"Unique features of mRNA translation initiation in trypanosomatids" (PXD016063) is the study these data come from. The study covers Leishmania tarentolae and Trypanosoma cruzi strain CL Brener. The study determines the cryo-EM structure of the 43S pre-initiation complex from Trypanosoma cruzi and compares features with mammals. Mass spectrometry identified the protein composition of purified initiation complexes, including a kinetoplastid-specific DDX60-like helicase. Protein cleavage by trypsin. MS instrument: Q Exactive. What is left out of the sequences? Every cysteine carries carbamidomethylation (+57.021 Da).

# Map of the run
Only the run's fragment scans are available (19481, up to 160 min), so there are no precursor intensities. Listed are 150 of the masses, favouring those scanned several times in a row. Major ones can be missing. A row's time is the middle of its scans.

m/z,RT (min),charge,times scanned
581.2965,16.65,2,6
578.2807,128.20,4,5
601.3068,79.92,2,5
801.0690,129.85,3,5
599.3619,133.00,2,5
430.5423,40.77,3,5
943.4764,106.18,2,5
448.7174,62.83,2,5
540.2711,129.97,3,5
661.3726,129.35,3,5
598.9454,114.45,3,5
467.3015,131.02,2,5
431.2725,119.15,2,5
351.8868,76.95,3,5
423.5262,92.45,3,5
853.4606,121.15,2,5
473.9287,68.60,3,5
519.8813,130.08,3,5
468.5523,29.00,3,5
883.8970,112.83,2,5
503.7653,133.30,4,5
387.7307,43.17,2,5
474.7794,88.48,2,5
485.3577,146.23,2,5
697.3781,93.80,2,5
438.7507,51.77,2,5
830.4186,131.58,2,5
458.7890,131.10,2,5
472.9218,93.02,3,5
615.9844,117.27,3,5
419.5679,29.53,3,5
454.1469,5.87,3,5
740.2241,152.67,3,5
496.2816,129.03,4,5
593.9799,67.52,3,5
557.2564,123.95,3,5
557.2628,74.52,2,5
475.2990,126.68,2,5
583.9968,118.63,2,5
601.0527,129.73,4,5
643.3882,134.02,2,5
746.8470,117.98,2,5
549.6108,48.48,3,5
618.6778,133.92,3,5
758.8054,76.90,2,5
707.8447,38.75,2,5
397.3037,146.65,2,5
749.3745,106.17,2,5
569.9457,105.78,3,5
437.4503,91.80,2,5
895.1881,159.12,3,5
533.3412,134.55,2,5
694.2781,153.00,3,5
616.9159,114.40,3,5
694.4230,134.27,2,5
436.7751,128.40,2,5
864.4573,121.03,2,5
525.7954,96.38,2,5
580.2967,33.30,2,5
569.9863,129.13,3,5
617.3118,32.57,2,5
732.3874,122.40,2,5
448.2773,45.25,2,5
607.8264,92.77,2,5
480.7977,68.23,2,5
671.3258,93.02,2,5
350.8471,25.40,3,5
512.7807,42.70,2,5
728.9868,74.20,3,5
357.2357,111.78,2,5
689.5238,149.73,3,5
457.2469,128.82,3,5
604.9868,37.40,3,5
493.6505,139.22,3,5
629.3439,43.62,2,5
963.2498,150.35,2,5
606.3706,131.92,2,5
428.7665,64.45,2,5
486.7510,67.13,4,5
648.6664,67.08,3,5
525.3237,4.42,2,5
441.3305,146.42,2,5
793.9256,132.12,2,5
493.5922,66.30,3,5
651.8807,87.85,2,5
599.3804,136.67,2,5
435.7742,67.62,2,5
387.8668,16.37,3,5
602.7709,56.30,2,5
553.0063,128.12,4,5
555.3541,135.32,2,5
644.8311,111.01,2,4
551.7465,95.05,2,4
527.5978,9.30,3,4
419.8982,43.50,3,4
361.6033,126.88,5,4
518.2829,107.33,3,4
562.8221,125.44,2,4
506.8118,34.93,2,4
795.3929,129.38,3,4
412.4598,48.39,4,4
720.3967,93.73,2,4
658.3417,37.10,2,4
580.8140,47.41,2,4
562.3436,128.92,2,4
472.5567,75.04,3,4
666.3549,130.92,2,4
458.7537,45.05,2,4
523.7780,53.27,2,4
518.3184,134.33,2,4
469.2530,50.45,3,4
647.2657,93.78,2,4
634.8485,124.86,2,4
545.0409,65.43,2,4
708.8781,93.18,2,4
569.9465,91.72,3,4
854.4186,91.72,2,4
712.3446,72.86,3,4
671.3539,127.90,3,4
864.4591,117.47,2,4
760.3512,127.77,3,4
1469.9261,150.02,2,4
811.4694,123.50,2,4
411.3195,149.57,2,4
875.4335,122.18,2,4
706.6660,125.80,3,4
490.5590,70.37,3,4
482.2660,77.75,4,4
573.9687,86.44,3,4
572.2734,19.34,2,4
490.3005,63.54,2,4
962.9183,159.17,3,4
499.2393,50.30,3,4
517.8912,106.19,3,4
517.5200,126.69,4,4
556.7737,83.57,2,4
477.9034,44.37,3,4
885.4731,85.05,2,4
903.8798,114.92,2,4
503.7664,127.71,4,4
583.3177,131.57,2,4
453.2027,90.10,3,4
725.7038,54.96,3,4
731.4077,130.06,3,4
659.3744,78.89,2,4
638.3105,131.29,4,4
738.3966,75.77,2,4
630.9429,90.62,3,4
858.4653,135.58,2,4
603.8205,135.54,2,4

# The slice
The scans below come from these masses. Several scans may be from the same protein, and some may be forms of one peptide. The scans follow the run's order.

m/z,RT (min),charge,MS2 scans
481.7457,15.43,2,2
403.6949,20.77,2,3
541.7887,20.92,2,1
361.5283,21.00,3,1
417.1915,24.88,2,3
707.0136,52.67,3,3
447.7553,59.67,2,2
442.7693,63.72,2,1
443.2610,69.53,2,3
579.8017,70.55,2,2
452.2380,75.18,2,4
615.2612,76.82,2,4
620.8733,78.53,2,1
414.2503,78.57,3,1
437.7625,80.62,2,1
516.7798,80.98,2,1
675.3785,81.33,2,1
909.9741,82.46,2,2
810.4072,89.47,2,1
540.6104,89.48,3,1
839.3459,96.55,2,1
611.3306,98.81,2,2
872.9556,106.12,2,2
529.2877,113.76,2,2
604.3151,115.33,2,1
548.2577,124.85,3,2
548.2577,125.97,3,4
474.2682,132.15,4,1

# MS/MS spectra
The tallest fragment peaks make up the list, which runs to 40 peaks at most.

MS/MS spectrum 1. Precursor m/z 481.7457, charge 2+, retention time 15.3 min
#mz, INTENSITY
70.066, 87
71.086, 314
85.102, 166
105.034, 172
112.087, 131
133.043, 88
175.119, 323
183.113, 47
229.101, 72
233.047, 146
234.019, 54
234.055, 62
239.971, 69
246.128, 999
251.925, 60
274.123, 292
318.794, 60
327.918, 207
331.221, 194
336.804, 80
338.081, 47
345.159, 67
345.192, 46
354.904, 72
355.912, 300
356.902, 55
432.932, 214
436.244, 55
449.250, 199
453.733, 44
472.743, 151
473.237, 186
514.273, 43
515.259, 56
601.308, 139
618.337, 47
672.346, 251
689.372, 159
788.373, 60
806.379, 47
Fragment matches: 175.119 = y1+ +R; 331.221 = y2+ +R; 618.337 = y5+ +SAE; 689.372 = y6+ +A; 345.192 = y6++; 274.123 = b2+ +CI; 345.159 = b3+ +A; 788.373 = b7+; 514.273 = y4-NH3+; 601.308 = y5-NH3+; 672.346 = y6-NH3+; 133.043 = a1+; 246.128 = a2+; 472.743 = precursor-H2O++; 473.237 = precursor-NH3++; 112.087 = imm R-NH3
Suggested sequence: CIASAERR
Match confidence: 0.95
Other possibilities: none
From: 40S ribosomal protein S15a, putative (Tc00.1047053509381.20, Q4CP93, Trypanosoma cruzi)

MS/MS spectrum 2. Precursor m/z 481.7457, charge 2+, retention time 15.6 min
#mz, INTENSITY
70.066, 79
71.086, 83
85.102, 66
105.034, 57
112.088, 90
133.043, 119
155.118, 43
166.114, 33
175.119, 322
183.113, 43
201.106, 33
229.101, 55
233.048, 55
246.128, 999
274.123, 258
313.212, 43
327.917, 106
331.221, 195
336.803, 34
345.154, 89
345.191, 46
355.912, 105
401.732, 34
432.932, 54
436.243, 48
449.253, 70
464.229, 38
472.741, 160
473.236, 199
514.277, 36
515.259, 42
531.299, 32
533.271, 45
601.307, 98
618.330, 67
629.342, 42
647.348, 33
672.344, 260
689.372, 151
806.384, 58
Same precursor as scan 1 and at about the same time. Shared peaks include that scan's b2+, b3+, y1+, y2+, y5+, y6+ and y6++.
Fragment matches: 175.119 = y1+ +R; 331.221 = y2+ +R; 531.299 = y4+ +AE; 618.330 = y5+ +S; 689.372 = y6+ +A; 345.191 = y6++; 401.732 = y7++ +I; 274.123 = b2+ +CI; 345.154 = b3+ +A; 313.212 = y2-H2O+; 514.277 = y4-NH3+; 601.307 = y5-NH3+; 672.344 = y6-NH3+; 133.043 = a1+; 246.128 = a2+; 472.741 = precursor-H2O++; 473.236 = precursor-NH3++; 112.088 = imm R-NH3
Suggested sequence: CIASAERR
Match confidence: 0.99
Other possibilities: none
From: 40S ribosomal protein S15a, putative (Tc00.1047053509381.20, Q4CP93, Trypanosoma cruzi)

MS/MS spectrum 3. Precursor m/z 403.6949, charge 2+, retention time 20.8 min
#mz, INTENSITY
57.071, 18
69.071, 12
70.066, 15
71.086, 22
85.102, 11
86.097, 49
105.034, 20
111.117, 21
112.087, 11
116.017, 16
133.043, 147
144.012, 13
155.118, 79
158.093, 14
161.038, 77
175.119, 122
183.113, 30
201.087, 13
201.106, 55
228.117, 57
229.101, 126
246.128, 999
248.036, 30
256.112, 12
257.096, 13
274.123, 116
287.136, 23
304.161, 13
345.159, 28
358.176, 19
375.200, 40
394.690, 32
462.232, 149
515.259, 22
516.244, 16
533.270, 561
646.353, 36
Compared with scan 1, this peptide measures about 156.10 Da lighter. Shared peaks include that scan's b2+, b3+ and y1+. Shifted by that mass: that scan's y5+ to 462.232 (y4+ here), y6+ to 533.270 (y5+ here).
Fragment matches: 175.119 = y1+ +R; 304.161 = y2+ +E; 375.200 = y3+ +A; 462.232 = y4+ +S; 533.270 = y5+ +A; 646.353 = y6+ +I; 274.123 = b2+ +CI; 345.159 = b3+ +A; 158.093 = y1-NH3+; 287.136 = y2-NH3+; 358.176 = y3-NH3+; 515.259 = y5-H2O+; 516.244 = y5-NH3+; 256.112 = b2-H2O+; 133.043 = a1+; 246.128 = a2+; 394.690 = precursor-H2O++; 201.087 = int. AE; 86.097 = imm L/I; 112.087 = imm R-NH3
Suggested sequence: CIASAER
Match confidence: 0.99
Other possibilities: none
From: 40S ribosomal protein S15a, putative (Tc00.1047053509381.20, Q4CP93, Trypanosoma cruzi)

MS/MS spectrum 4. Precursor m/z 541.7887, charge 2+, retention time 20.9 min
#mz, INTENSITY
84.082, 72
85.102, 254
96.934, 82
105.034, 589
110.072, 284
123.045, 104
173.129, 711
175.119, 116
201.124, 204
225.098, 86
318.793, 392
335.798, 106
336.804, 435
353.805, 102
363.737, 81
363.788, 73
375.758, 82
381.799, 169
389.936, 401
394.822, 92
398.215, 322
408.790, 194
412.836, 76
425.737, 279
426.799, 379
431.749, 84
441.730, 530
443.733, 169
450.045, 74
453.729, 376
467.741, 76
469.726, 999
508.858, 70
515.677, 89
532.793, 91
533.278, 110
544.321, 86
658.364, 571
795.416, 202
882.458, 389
Fragment matches: 175.119 = y1+ +R; 544.321 = y4+ +QQL; 658.364 = y5+ +N; 795.416 = y6+ +H; 398.215 = y6++; 882.458 = y7+ +S; 441.730 = y7++; 201.124 = b2+ +SL; 173.129 = a2+; 533.278 = precursor-NH3++; 110.072 = imm H
Suggested sequence: SLSHNQQLR
Match confidence: 0.98
Other possibilities: none
From: Uncharacterized protein (Tc00.1047053508153.1090, Q4E5Y6, Trypanosoma cruzi)

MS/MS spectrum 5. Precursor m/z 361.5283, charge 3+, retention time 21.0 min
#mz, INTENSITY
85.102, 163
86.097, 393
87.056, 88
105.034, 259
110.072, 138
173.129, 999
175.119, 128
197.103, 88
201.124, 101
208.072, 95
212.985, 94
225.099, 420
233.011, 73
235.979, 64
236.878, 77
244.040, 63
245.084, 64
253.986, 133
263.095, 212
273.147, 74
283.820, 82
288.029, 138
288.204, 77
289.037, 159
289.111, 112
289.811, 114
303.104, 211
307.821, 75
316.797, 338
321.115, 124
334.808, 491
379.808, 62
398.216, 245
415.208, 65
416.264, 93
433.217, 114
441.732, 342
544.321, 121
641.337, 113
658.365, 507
Same neutral mass as scan 4, in a different charge state and at about the same time. Shared peaks include scan 4's b2+, y1+, y4+, y5+, y6++ and y7++.
Fragment matches: 175.119 = y1+ +R; 288.204 = y2+ +L; 416.264 = y3+ +Q; 544.321 = y4+ +Q; 658.365 = y5+ +N; 398.216 = y6++ +H; 441.732 = y7++ +S; 201.124 = b2+ +SL; 641.337 = y5-NH3+; 433.217 = y7-NH3++; 173.129 = a2+; 197.103 = int. SH-CO; 225.099 = int. SH; 86.097 = imm L/I; 87.056 = imm N; 110.072 = imm H
Suggested sequence: SLSHNQQLR
Match confidence: 0.99
Other possibilities: none
From: Uncharacterized protein (Tc00.1047053508153.1090, Q4E5Y6, Trypanosoma cruzi)

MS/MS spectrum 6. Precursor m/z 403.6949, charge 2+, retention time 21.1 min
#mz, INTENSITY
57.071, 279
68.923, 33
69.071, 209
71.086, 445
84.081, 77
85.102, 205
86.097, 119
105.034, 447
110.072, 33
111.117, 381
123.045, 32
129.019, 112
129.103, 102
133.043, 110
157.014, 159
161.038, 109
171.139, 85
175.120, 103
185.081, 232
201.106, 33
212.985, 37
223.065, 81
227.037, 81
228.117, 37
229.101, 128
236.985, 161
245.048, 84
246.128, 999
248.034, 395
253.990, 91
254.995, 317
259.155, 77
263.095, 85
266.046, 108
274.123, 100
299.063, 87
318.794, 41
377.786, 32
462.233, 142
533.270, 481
Same precursor as scan 3 and at about the same time. Recurring here: that scan's b2+, y1+, y4+ and y5+.
Fragment matches: 175.120 = y1+ +R; 462.233 = y4+ +SAE; 533.270 = y5+ +A; 274.123 = b2+ +CI; 133.043 = a1+; 246.128 = a2+; 86.097 = imm L/I
Suggested sequence: CIASAER
Match confidence: 0.80
Other possibilities: none
From: 40S ribosomal protein S15a, putative (Tc00.1047053509381.20, Q4CP93, Trypanosoma cruzi), if the peptide is right

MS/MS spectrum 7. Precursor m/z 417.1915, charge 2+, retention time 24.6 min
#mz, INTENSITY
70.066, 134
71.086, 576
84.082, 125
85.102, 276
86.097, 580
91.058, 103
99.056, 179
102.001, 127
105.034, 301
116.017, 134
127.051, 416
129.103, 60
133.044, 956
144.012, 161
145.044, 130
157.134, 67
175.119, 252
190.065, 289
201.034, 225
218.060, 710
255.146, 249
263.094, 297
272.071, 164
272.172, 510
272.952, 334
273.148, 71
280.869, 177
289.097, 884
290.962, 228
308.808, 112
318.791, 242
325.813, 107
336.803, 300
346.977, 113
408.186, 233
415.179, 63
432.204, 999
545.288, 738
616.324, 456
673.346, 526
Fragment matches: 175.119 = y1+ +R; 272.172 = y2+ +P; 432.204 = y3+ +C; 545.288 = y4+ +I; 273.148 = y4++; 616.324 = y5+ +A; 673.346 = y6+ +G; 218.060 = b2+ +CG; 289.097 = b3+ +A; 255.146 = y2-NH3+; 415.179 = y3-NH3+; 133.044 = a1+; 190.065 = a2+; 408.186 = precursor-H2O++; 70.066 = imm P; 86.097 = imm L/I
Suggested sequence: CGAICPR
Match confidence: 0.99
Other possibilities: none
From: 40S ribosomal protein S15a, putative (Tc00.1047053509381.20, Q4CP93, Trypanosoma cruzi)

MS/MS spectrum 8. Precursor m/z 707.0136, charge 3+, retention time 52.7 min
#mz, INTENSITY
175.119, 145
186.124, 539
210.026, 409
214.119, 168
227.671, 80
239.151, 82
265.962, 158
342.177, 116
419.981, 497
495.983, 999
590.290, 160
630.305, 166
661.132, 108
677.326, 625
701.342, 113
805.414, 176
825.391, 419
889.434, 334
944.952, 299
Fragment matches: 175.119 = y1+ +R; 590.290 = y5+; 677.326 = y6+ +S; 805.414 = y7+ +K; 825.391 = y15++; 889.434 = y16++ +K; 214.119 = b2+ +NV; 342.177 = b3+ +Q; 944.952 = y17-NH3++; 186.124 = a2+; 701.342 = precursor-NH3+++
Suggested sequence: NVQKGEATEEEVKSATQDR
Match confidence: 0.90
Other possibilities: none
From: 60S ribosomal protein L13 (Tc00.1047053508153.280, Q4E661, Trypanosoma cruzi)

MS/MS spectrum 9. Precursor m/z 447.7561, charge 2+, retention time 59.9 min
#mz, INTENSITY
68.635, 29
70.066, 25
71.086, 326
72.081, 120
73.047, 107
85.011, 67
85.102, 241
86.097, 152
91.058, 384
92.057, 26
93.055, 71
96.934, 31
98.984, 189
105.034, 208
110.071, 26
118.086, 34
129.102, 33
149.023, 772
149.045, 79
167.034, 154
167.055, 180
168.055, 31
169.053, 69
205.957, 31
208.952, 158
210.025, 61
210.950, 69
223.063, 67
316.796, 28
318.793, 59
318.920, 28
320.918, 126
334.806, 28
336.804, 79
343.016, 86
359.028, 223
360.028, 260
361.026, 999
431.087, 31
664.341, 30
Fragment matches: 118.086 = y1+ +V; 664.341 = b7+; 70.066 = imm P; 72.081 = imm V; 86.097 = imm L/I; 110.071 = imm H
Suggested sequence: ISSHAPAIV
Match confidence: 0.40
Other possibilities: none
From: Large ribosomal subunit protein uL14 (RPL23, Q94776, Trypanosoma cruzi), if the peptide is right

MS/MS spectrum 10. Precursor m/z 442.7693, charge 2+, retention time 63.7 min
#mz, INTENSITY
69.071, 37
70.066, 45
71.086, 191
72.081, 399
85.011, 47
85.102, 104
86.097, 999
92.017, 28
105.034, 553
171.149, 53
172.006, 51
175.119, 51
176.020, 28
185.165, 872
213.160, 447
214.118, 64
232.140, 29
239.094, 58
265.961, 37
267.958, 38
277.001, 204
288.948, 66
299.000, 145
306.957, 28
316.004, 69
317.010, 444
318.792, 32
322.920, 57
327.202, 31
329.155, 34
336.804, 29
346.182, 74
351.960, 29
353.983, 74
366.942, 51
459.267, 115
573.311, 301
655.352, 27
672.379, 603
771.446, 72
Fragment matches: 175.119 = y1+ +R; 232.140 = y2+ +G; 346.182 = y3+ +N; 459.267 = y4+ +L; 573.311 = y5+ +N; 672.379 = y6+ +V; 771.446 = y7+ +V; 213.160 = b2+ +IV; 329.155 = y3-NH3+; 655.352 = y6-NH3+; 185.165 = a2+; 214.118 = int. VN; 327.202 = int. VNL; 72.081 = imm V; 86.097 = imm L/I
Suggested sequence: IVVNLNGR
Match confidence: 0.99
Other possibilities: none
From: 40S ribosomal protein S15a, putative (Tc00.1047053509381.20, Q4CP93, Trypanosoma cruzi)

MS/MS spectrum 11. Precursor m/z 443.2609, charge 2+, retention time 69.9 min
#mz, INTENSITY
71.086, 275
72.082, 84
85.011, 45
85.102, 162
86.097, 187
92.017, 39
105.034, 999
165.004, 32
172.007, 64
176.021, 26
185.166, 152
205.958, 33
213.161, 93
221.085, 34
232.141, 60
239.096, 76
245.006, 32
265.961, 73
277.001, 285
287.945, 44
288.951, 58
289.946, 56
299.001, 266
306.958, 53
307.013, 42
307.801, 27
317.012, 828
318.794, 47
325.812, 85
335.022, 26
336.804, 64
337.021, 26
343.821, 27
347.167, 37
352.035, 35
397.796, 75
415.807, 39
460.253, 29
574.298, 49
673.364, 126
Against scan 10, the neutral mass is about 0.98 Da heavier. Shared peaks include that scan's b2+ and y2+. Shifted by that mass: that scan's y3+ to 347.167, y4+ to 460.253, y5+ to 574.298, y6+ to 673.364.
Fragment matches: 232.141 = y2+ +GR; 347.167 = y3+ +N(deam); 460.253 = y4+ +L; 574.298 = y5+ +N; 673.364 = y6+ +V; 213.161 = b2+ +IV; 185.166 = a2+; 72.082 = imm V; 86.097 = imm L/I
Suggested sequence: IVVNLN(deam)GR
Match confidence: 0.85
Other possibilities: none
From: 40S ribosomal protein S15a, putative (Tc00.1047053509381.20, Q4CP93, Trypanosoma cruzi)

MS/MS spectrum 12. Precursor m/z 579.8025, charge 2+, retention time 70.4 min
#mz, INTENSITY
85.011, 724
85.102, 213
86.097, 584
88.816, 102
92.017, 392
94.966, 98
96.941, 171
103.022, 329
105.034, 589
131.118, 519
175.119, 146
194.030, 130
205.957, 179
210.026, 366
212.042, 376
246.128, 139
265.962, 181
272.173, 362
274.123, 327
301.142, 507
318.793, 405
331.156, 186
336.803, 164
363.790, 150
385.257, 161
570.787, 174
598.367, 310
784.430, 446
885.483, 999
Fragment matches: 175.119 = y1+ +R; 272.173 = y2+ +P; 385.257 = y3+ +L; 598.367 = y5+ +NV; 784.430 = y7+ +GE; 885.483 = y8+ +T; 274.123 = b2+ +LC; 246.128 = a2+; 86.097 = imm L/I
Suggested sequence: LCTGENVLPR
Match confidence: 0.99
Other possibilities: none
From: Peptidyl-prolyl cis-trans isomerase (Tc00.1047053511589.50, Q4DNS3, Trypanosoma cruzi)

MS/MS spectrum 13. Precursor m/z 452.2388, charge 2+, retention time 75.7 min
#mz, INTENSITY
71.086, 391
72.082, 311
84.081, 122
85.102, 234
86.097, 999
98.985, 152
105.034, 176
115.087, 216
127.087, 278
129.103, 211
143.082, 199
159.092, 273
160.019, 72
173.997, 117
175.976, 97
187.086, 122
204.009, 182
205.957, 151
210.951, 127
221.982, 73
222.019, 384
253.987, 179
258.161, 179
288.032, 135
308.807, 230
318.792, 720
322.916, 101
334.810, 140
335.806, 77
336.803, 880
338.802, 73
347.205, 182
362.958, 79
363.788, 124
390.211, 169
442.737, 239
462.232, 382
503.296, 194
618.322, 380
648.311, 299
Fragment matches: 347.205 = y3+ +ATR; 462.232 = y4+ +D; 648.311 = y5+ +W; 143.082 = b2+ +AA; 258.161 = y2-H2O+; 115.087 = a2+; 86.097 = imm L/I; 159.092 = imm W
Suggested sequence: AALWDATR
Match confidence: 0.85
Other possibilities: VWDIASGR (confidence 0.05)
Another sequence also explains some of the peaks.
From: Uncharacterized protein (Tc00.1047053508153.1090, Q4E5Y6, Trypanosoma cruzi)

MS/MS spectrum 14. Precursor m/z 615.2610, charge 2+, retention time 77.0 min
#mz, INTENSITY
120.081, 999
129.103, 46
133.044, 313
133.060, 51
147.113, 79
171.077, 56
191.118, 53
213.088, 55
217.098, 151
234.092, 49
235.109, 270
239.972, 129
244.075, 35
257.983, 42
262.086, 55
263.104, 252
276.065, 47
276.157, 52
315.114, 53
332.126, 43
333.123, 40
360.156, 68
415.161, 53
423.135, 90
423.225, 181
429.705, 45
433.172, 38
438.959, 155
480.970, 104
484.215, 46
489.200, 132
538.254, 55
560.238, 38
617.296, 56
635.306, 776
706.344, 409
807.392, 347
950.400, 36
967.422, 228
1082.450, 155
Fragment matches: 147.113 = y1+ +K; 276.157 = y2+ +E; 423.225 = y3+ +F; 538.254 = y4+ +D; 635.306 = y5+ +P; 706.344 = y6+ +A; 807.392 = y7+ +T; 967.422 = y8+ +C; 484.215 = y8++; 1082.450 = y9+ +D; 263.104 = b2+ +FD; 423.135 = b3+ +C; 129.103 = y1-H2O+; 617.296 = y5-H2O+; 950.400 = y8-NH3+; 235.109 = a2+; 213.088 = int. PD; 234.092 = int. CT-CO; 244.075 = int. CT-H2O; 262.086 = int. CT; 276.065 = int. DC; 315.114 = int. CTA-H2O; 333.123 = int. CTA; 360.156 = int. PDF; 489.200 = int. PDFE; 120.081 = imm F; 133.044 = imm C(cam)
Suggested sequence: FDCTAPDFEK
Match confidence: 0.99
Other possibilities: none
From: 40S ribosomal protein S15a, putative (Tc00.1047053509381.20, Q4CP93, Trypanosoma cruzi)

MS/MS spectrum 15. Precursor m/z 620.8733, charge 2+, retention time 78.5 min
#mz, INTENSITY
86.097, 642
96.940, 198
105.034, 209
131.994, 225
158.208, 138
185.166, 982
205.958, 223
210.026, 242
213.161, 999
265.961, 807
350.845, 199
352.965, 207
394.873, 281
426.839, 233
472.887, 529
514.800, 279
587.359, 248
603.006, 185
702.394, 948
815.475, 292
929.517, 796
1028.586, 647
Against scan 11, the neutral mass is about 355.22 Da heavier. Shared peaks include scan 11's b2+. Shifted by that mass: that scan's y2+ to 587.359 (y5+ here), y3+ to 702.394 (y6+ here), y4+ to 815.475 (y7+ here), y5+ to 929.517 (y8+ here), y6+ to 1028.586 (y9+ here).
Fragment matches: 587.359 = y5+; 702.394 = y6+ +N(deam); 815.475 = y7+ +L; 929.517 = y8+ +N; 1028.586 = y9+ +V; 514.800 = y9++; 213.161 = b2+ +IV; 185.166 = a2+; 86.097 = imm L/I
Suggested sequence: IVVNLN(deam)GRLNK
Match confidence: 0.95
Other possibilities: none
From: 40S ribosomal protein S15a, putative (Tc00.1047053509381.20, Q4CP93, Trypanosoma cruzi)

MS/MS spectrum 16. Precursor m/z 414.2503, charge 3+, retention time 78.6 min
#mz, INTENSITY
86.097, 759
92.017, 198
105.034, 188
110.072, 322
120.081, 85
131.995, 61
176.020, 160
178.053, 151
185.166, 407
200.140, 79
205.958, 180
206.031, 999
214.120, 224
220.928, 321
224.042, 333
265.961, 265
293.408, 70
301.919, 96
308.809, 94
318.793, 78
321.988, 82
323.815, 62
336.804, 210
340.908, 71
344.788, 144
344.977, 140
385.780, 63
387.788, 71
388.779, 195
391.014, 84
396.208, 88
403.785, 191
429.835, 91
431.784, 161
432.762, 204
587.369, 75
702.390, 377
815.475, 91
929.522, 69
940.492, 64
Fragment matches: 587.369 = y5+; 702.390 = y6+ +N(deam); 815.475 = y7+ +L; 929.522 = y8+ +N; 185.166 = a2+; 86.097 = imm L/I
Suggested sequence: IVVNLN(deam)GRLNK
Match confidence: 0.30
Other possibilities: none
From: 40S ribosomal protein S15a, putative (Tc00.1047053509381.20, Q4CP93, Trypanosoma cruzi), if the peptide is right

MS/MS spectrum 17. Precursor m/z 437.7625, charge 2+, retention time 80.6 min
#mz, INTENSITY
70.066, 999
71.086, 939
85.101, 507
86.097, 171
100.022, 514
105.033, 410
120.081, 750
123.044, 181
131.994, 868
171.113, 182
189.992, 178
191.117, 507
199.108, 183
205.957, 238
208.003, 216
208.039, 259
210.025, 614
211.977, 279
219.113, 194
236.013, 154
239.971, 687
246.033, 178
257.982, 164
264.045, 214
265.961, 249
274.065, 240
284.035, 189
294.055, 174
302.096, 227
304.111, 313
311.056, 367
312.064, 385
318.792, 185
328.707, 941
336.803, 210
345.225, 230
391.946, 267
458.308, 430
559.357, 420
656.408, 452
Fragment matches: 345.225 = y3+ +GIR; 458.308 = y4+ +I; 559.357 = y5+ +T; 656.408 = y6+ +P; 328.707 = y6++; 219.113 = b2+ +FA; 191.117 = a2+; 70.066 = imm P; 86.097 = imm L/I; 120.081 = imm F
Suggested sequence: FAPTIGIR
Match confidence: 0.98
Other possibilities: none
From: 60S ribosomal protein L13 (Tc00.1047053508153.280, Q4E661, Trypanosoma cruzi)

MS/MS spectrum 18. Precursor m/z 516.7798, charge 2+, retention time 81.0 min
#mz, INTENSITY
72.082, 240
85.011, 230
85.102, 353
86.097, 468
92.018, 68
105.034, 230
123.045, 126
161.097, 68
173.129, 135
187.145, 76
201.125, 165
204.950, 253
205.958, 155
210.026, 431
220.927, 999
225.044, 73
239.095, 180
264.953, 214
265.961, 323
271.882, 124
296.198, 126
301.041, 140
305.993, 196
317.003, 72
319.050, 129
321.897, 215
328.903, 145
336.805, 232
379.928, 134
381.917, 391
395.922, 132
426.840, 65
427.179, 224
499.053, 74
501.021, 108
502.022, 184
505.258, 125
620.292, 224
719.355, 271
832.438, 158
Fragment matches: 505.258 = y4+; 620.292 = y5+ +D; 719.355 = y6+ +V; 832.438 = y7+ +I; 201.125 = b2+ +VT; 296.198 = b3-H2O+; 173.129 = a2+; 72.082 = imm V; 86.097 = imm L/I
Suggested sequence: VTIVDCGRL
Match confidence: 0.99
Other possibilities: none
From: Peptidyl-prolyl cis-trans isomerase (Tc00.1047053511589.50, Q4DNS3, Trypanosoma cruzi)

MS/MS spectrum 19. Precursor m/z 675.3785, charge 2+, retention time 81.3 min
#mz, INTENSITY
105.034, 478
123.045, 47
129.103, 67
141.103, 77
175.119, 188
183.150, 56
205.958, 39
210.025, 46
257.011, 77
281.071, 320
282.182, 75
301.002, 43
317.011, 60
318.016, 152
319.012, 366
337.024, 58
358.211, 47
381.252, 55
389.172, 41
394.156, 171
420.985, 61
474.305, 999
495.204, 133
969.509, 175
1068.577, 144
Fragment matches: 969.509 = y8+; 1068.577 = y9+ +V; 282.182 = b3+ +API; 381.252 = b4+ +V; 129.103 = y1-H2O+; 141.103 = a2+
Suggested sequence: APIVYDATMLKK
Match confidence: 0.60
Other possibilities: none
From: Rhodanese domain-containing protein (Tc00.1047053506625.90, Q4DUD2, Trypanosoma cruzi), if the peptide is right

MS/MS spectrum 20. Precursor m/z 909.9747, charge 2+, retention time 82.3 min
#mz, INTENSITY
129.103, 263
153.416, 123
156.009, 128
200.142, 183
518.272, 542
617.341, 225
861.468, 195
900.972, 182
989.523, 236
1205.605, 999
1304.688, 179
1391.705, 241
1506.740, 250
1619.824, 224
Fragment matches: 518.272 = y5+; 617.341 = y6+ +V; 861.468 = y8+ +MI; 989.523 = y9+ +Q; 1205.605 = y11+ +SE; 1304.688 = y12+ +V; 1391.705 = y13+ +S; 1506.740 = y14+ +D; 1619.824 = y15+ +I; 200.142 = b2+ +AK; 900.972 = precursor-H2O++
Suggested sequence: AKIDSVSEQMIVGSQAR
Match confidence: 0.99
Other possibilities: none
From: Eukaryotic translation initiation factor 3 subunit E (Tc00.1047053509205.30, Q4D7F2, Trypanosoma cruzi)

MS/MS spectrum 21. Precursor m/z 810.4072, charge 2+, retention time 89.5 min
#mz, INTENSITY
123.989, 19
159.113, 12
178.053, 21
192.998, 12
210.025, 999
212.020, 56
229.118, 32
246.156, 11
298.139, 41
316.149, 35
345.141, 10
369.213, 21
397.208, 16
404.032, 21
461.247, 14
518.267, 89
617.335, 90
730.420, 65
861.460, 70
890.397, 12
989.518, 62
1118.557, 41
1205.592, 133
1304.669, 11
Against scan 20, the neutral mass is about 199.13 Da lighter. Shared peaks include that scan's y5+, y6+, y8+, y9+, y11+ and y12+.
Fragment matches: 246.156 = y2+ +AR; 461.247 = y4+ +SQ; 518.267 = y5+ +G; 617.335 = y6+ +V; 730.420 = y7+ +I; 861.460 = y8+ +M; 989.518 = y9+ +Q; 1118.557 = y10+ +E; 1205.592 = y11+ +S; 1304.669 = y12+ +V; 229.118 = b2+ +ID; 316.149 = b3+ +S; 890.397 = b8+; 298.139 = b3-H2O+; 397.208 = b4-H2O+; 345.141 = int. SEQ
Suggested sequence: IDSVSEQMIVGSQAR
Match confidence: 0.99
Other possibilities: none
From: Eukaryotic translation initiation factor 3 subunit E (Tc00.1047053509205.30, Q4D7F2, Trypanosoma cruzi)

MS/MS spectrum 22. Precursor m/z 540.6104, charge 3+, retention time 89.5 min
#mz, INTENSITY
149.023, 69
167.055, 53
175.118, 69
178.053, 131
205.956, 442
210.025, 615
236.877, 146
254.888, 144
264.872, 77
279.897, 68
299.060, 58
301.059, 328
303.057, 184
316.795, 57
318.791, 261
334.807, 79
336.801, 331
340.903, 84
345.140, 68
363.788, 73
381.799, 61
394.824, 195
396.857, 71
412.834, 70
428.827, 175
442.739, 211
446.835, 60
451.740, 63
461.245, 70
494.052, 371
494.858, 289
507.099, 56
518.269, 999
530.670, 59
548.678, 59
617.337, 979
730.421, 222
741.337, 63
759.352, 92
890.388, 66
Same neutral mass as scan 21, at another charge and at about the same time. Recurring here: that scan's b8+, y4+, y5+, y6+ and y7+.
Fragment matches: 175.118 = y1+ +R; 461.245 = y4+ +SQA; 518.269 = y5+ +G; 617.337 = y6+ +V; 730.421 = y7+ +I; 759.352 = b7+; 890.388 = b8+ +M; 741.337 = b7-H2O+; 345.140 = int. SEQ
Suggested sequence: IDSVSEQMIVGSQAR
Match confidence: 0.90
Other possibilities: none
From: Eukaryotic translation initiation factor 3 subunit E (Tc00.1047053509205.30, Q4D7F2, Trypanosoma cruzi)

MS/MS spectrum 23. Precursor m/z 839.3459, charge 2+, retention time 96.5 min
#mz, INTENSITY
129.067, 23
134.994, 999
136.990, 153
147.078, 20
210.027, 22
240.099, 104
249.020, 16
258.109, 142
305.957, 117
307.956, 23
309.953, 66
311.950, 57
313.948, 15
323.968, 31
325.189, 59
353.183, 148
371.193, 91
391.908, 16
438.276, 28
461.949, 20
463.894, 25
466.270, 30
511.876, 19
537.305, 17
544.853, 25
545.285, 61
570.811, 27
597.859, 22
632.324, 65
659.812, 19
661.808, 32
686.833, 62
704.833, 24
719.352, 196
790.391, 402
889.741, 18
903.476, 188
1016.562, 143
Fragment matches: 258.109 = b2+ +QE; 240.099 = b2-H2O+
Suggested sequence: QEEEENNDEGESLR
Match confidence: 0.25
Other possibilities: none
From: Putative GTP-ase activating protein (C4B63_54g13, A0A2V2V0F9, Trypanosoma cruzi), if the peptide is right

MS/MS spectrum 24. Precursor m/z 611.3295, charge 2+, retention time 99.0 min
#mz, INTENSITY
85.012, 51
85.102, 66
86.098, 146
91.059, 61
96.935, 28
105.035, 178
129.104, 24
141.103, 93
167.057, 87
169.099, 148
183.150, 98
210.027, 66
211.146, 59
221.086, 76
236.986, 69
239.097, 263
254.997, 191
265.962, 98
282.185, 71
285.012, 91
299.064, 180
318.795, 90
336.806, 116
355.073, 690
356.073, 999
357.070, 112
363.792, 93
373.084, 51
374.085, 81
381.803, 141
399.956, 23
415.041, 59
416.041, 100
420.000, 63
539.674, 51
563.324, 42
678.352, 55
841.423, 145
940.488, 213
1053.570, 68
Fragment matches: 563.324 = y5+; 678.352 = y6+ +D; 841.423 = y7+ +Y; 940.488 = y8+ +V; 1053.570 = y9+ +I; 169.099 = b2+ +AP; 282.185 = b3+ +I; 129.104 = y1-H2O+; 141.103 = a2+; 86.098 = imm L/I
Suggested sequence: APIVYDATMLK
Match confidence: 0.99
Other possibilities: none
From: Rhodanese domain-containing protein (Tc00.1047053506625.90, Q4DUD2, Trypanosoma cruzi)

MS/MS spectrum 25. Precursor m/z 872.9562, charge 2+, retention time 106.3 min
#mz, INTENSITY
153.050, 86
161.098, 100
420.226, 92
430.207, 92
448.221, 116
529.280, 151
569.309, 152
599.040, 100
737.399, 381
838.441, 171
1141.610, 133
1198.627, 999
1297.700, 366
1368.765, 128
Fragment matches: 569.309 = y5+; 737.399 = y7+ +PA; 838.441 = y8+ +T; 1141.610 = y11+ +GFV; 1198.627 = y12+ +G; 1297.700 = y13+ +V; 448.221 = b5+; 430.207 = b5-H2O+; 529.280 = b6-H2O+; 420.226 = a5+
Suggested sequence: FGTAAVGGFVTPAPEAPR
Match confidence: 0.90
Other possibilities: none
From: 60S ribosomal protein L13 (Tc00.1047053508153.280, Q4E661, Trypanosoma cruzi)

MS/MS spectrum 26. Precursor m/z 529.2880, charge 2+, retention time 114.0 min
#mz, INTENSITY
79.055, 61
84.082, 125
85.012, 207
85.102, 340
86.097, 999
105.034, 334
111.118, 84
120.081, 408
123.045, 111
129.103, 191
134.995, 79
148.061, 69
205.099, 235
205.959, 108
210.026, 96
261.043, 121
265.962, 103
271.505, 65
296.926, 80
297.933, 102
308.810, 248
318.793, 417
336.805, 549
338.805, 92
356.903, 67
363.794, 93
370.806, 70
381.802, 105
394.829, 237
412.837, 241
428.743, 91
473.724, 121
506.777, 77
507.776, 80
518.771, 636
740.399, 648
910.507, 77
Fragment matches: 740.399 = y7+; 910.507 = y9+ +VA; 86.097 = imm L/I; 120.081 = imm F
Suggested sequence: FVAHLLGETA
Match confidence: 0.35
Other possibilities: none
From: Uncharacterized protein (Tc00.1047053506227.170, Q4DSV3, Trypanosoma cruzi), if the peptide is right

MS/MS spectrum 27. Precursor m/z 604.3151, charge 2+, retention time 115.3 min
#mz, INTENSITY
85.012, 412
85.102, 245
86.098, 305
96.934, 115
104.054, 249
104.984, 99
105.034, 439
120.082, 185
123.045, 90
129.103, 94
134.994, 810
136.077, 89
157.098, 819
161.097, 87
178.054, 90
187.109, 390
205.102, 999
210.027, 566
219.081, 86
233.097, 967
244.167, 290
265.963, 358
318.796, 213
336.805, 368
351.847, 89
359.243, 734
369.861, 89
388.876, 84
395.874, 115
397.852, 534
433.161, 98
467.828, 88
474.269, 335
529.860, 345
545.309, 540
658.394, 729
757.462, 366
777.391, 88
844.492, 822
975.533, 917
Fragment matches: 359.243 = y3+ +ALR; 474.269 = y4+ +N(deam); 545.309 = y5+ +A; 658.394 = y6+ +L; 757.462 = y7+ +V; 844.492 = y8+ +S; 975.533 = y9+ +M; 233.097 = b2+ +TM; 433.161 = b4-H2O+; 205.102 = a2+; 187.109 = int. SV; 219.081 = int. MS; 86.098 = imm L/I; 104.054 = imm M
Suggested sequence: TMMSVLAN(deam)ALR
Match confidence: 0.99
Other possibilities: none
From: 40S ribosomal protein S15a, putative (Tc00.1047053509381.20, Q4CP93, Trypanosoma cruzi)

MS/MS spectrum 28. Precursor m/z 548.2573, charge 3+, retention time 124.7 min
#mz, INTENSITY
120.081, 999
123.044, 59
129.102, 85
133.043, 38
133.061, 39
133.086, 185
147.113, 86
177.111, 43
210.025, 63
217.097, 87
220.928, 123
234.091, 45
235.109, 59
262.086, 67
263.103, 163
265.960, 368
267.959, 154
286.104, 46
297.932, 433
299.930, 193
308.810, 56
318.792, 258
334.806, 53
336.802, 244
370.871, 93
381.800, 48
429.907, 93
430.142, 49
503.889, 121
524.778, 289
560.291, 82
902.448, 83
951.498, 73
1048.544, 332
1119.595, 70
Relative to scan 14, this peptide measures about 413.24 Da heavier. Recurring here: that scan's b2+ and y1+. Shifted by that mass: that scan's y4+ to 951.498 (y7+ here), y5+ to 1048.544 (y8+ here), y6+ to 1119.595 (y9+ here).
Fragment matches: 147.113 = y1+ +K; 951.498 = y7+; 1048.544 = y8+ +P; 524.778 = y8++; 1119.595 = y9+ +A; 560.291 = y9++; 263.103 = b2+ +FD; 129.102 = y1-H2O+; 235.109 = a2+; 234.091 = int. CT-CO; 262.086 = int. CT; 120.081 = imm F; 133.043 = imm C(cam)
Suggested sequence: FDCTAPDFEKWVK
Match confidence: 0.90
Other possibilities: none
From: 40S ribosomal protein S15a, putative (Tc00.1047053509381.20, Q4CP93, Trypanosoma cruzi)

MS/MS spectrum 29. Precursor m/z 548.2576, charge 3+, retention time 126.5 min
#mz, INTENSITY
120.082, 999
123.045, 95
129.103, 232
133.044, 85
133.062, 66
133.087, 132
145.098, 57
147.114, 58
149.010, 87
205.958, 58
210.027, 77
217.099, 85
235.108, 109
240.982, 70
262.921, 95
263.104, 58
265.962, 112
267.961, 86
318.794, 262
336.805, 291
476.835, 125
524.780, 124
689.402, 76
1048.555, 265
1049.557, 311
The same precursor as scan 28, but 2 min later. The peaks in common include scan 28's b2+, y1+, y8+ and y8++.
Fragment matches: 147.114 = y1+ +K; 689.402 = y5+; 1048.555 = y8+ +PDF; 524.780 = y8++; 263.104 = b2+ +FD; 129.103 = y1-H2O+; 235.108 = a2+; 120.082 = imm F; 133.044 = imm C(cam); 1049.557 = y8+ M+1
Suggested sequence: FDCTAPDFEKWVK
Match confidence: 0.90
Other possibilities: none
From: 40S ribosomal protein S15a, putative (Tc00.1047053509381.20, Q4CP93, Trypanosoma cruzi)

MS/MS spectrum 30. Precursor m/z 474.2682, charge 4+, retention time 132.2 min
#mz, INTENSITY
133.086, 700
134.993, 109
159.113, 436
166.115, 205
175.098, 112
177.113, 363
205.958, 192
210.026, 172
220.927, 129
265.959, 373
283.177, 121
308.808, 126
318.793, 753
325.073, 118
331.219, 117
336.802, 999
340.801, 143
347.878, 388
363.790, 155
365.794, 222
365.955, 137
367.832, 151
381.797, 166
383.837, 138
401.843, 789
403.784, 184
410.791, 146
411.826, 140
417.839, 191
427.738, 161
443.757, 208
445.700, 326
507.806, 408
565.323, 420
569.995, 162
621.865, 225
Fragment matches: 331.219 = y2+ +RR; 166.115 = y2++; 443.757 = y7++; 507.806 = y8++ +K; 565.323 = y9++ +D; 621.865 = y10++ +L; 569.995 = y14+++; 159.113 = a2+
Suggested sequence: SVHQTVLDKLEVVDRR
Match confidence: 0.90
Other possibilities: none
From: Eukaryotic translation initiation factor 3 subunit E (Tc00.1047053509205.30, Q4D7F2, Trypanosoma cruzi)

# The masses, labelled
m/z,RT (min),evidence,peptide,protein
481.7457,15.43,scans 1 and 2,CIASAERR,"40S ribosomal protein S15a, putative (Q4CP93)"
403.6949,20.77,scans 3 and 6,CIASAER,"40S ribosomal protein S15a, putative (Q4CP93)"
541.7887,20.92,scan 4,SLSHNQQLR,Uncharacterized protein (Q4E5Y6)
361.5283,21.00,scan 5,SLSHNQQLR,Uncharacterized protein (Q4E5Y6)
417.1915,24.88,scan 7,CGAICPR,"40S ribosomal protein S15a, putative (Q4CP93)"
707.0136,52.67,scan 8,NVQKGEATEEEVKSATQDR,60S ribosomal protein L13 (Q4E661)
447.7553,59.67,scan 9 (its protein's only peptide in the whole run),ISSHAPAIV (only a guess),"RPL23, if the peptide is right (rests on one peptide)"
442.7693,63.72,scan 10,IVVNLNGR,"40S ribosomal protein S15a, putative (Q4CP93)"
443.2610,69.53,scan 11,IVVNLN(deam)GR,"40S ribosomal protein S15a, putative (Q4CP93)"
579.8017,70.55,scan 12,LCTGENVLPR,Peptidyl-prolyl cis-trans isomerase (Q4DNS3)
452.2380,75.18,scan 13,AALWDATR,Uncharacterized protein (Q4E5Y6)
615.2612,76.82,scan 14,FDCTAPDFEK,"40S ribosomal protein S15a, putative (Q4CP93)"
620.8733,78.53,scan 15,IVVNLN(deam)GRLNK,"40S ribosomal protein S15a, putative (Q4CP93)"
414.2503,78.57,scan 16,IVVNLN(deam)GRLNK (only a guess),"40S ribosomal protein S15a, putative (Q4CP93), if the peptide is right"
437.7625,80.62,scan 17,FAPTIGIR,60S ribosomal protein L13 (Q4E661)
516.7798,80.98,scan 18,VTIVDCGRL,Peptidyl-prolyl cis-trans isomerase (Q4DNS3)
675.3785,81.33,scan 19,APIVYDATMLKK (uncertain),"Rhodanese domain-containing protein (Q4DUD2), if the peptide is right"
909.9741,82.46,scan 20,AKIDSVSEQMIVGSQAR,Eukaryotic translation initiation factor 3 subunit E (Q4D7F2)
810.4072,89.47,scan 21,IDSVSEQMIVGSQAR,Eukaryotic translation initiation factor 3 subunit E (Q4D7F2)
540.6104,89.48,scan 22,IDSVSEQMIVGSQAR,Eukaryotic translation initiation factor 3 subunit E (Q4D7F2)
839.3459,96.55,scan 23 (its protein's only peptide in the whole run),QEEEENNDEGESLR (only a guess),"Putative GTP-ase activating protein (A0A2V2V0F9), if the peptide is right (rests on one peptide)"
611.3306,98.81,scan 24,APIVYDATMLK,Rhodanese domain-containing protein (Q4DUD2)
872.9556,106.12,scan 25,FGTAAVGGFVTPAPEAPR,60S ribosomal protein L13 (Q4E661)
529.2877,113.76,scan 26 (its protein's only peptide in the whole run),FVAHLLGETA (only a guess),"Uncharacterized protein (Q4DSV3), if the peptide is right (rests on one peptide)"
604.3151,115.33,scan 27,TMMSVLAN(deam)ALR,"40S ribosomal protein S15a, putative (Q4CP93)"
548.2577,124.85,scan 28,FDCTAPDFEKWVK,"40S ribosomal protein S15a, putative (Q4CP93)"
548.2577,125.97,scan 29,FDCTAPDFEKWVK,"40S ribosomal protein S15a, putative (Q4CP93)"
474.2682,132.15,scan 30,SVHQTVLDKLEVVDRR,Eukaryotic translation initiation factor 3 subunit E (Q4D7F2)

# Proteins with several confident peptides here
- Scans 1, 2, 3, 7, 10, 11, 14, 15, 27, 28 and 29: 8 peptides of 40S ribosomal protein S15a, putative (Tc00.1047053509381.20, Q4CP93, Trypanosoma cruzi). These scans cover residues 28-46 and 87-117 of its 156 residues. Scans 6 and 16 may belong here too.
- Scans 4, 5 and 13: 2 peptides of Uncharacterized protein (Tc00.1047053508153.1090, Q4E5Y6, Trypanosoma cruzi). These scans cover residues 108-115 and 128-136 of its 314 residues.
- Scans 8, 17 and 25: 3 peptides of 60S ribosomal protein L13 (Tc00.1047053508153.280, Q4E661, Trypanosoma cruzi). These scans cover residues 94-101, 137-155 and 158-175 of its 218 residues.
- Scans 12 and 18: 2 peptides of Peptidyl-prolyl cis-trans isomerase (Tc00.1047053511589.50, Q4DNS3, Trypanosoma cruzi). These scans cover residues 114-123 and 257-265 of its 265 residues.
- Scans 20, 21, 22 and 30: 3 peptides of Eukaryotic translation initiation factor 3 subunit E (Tc00.1047053509205.30, Q4D7F2, Trypanosoma cruzi). These scans cover residues 375-407 of its 407 residues.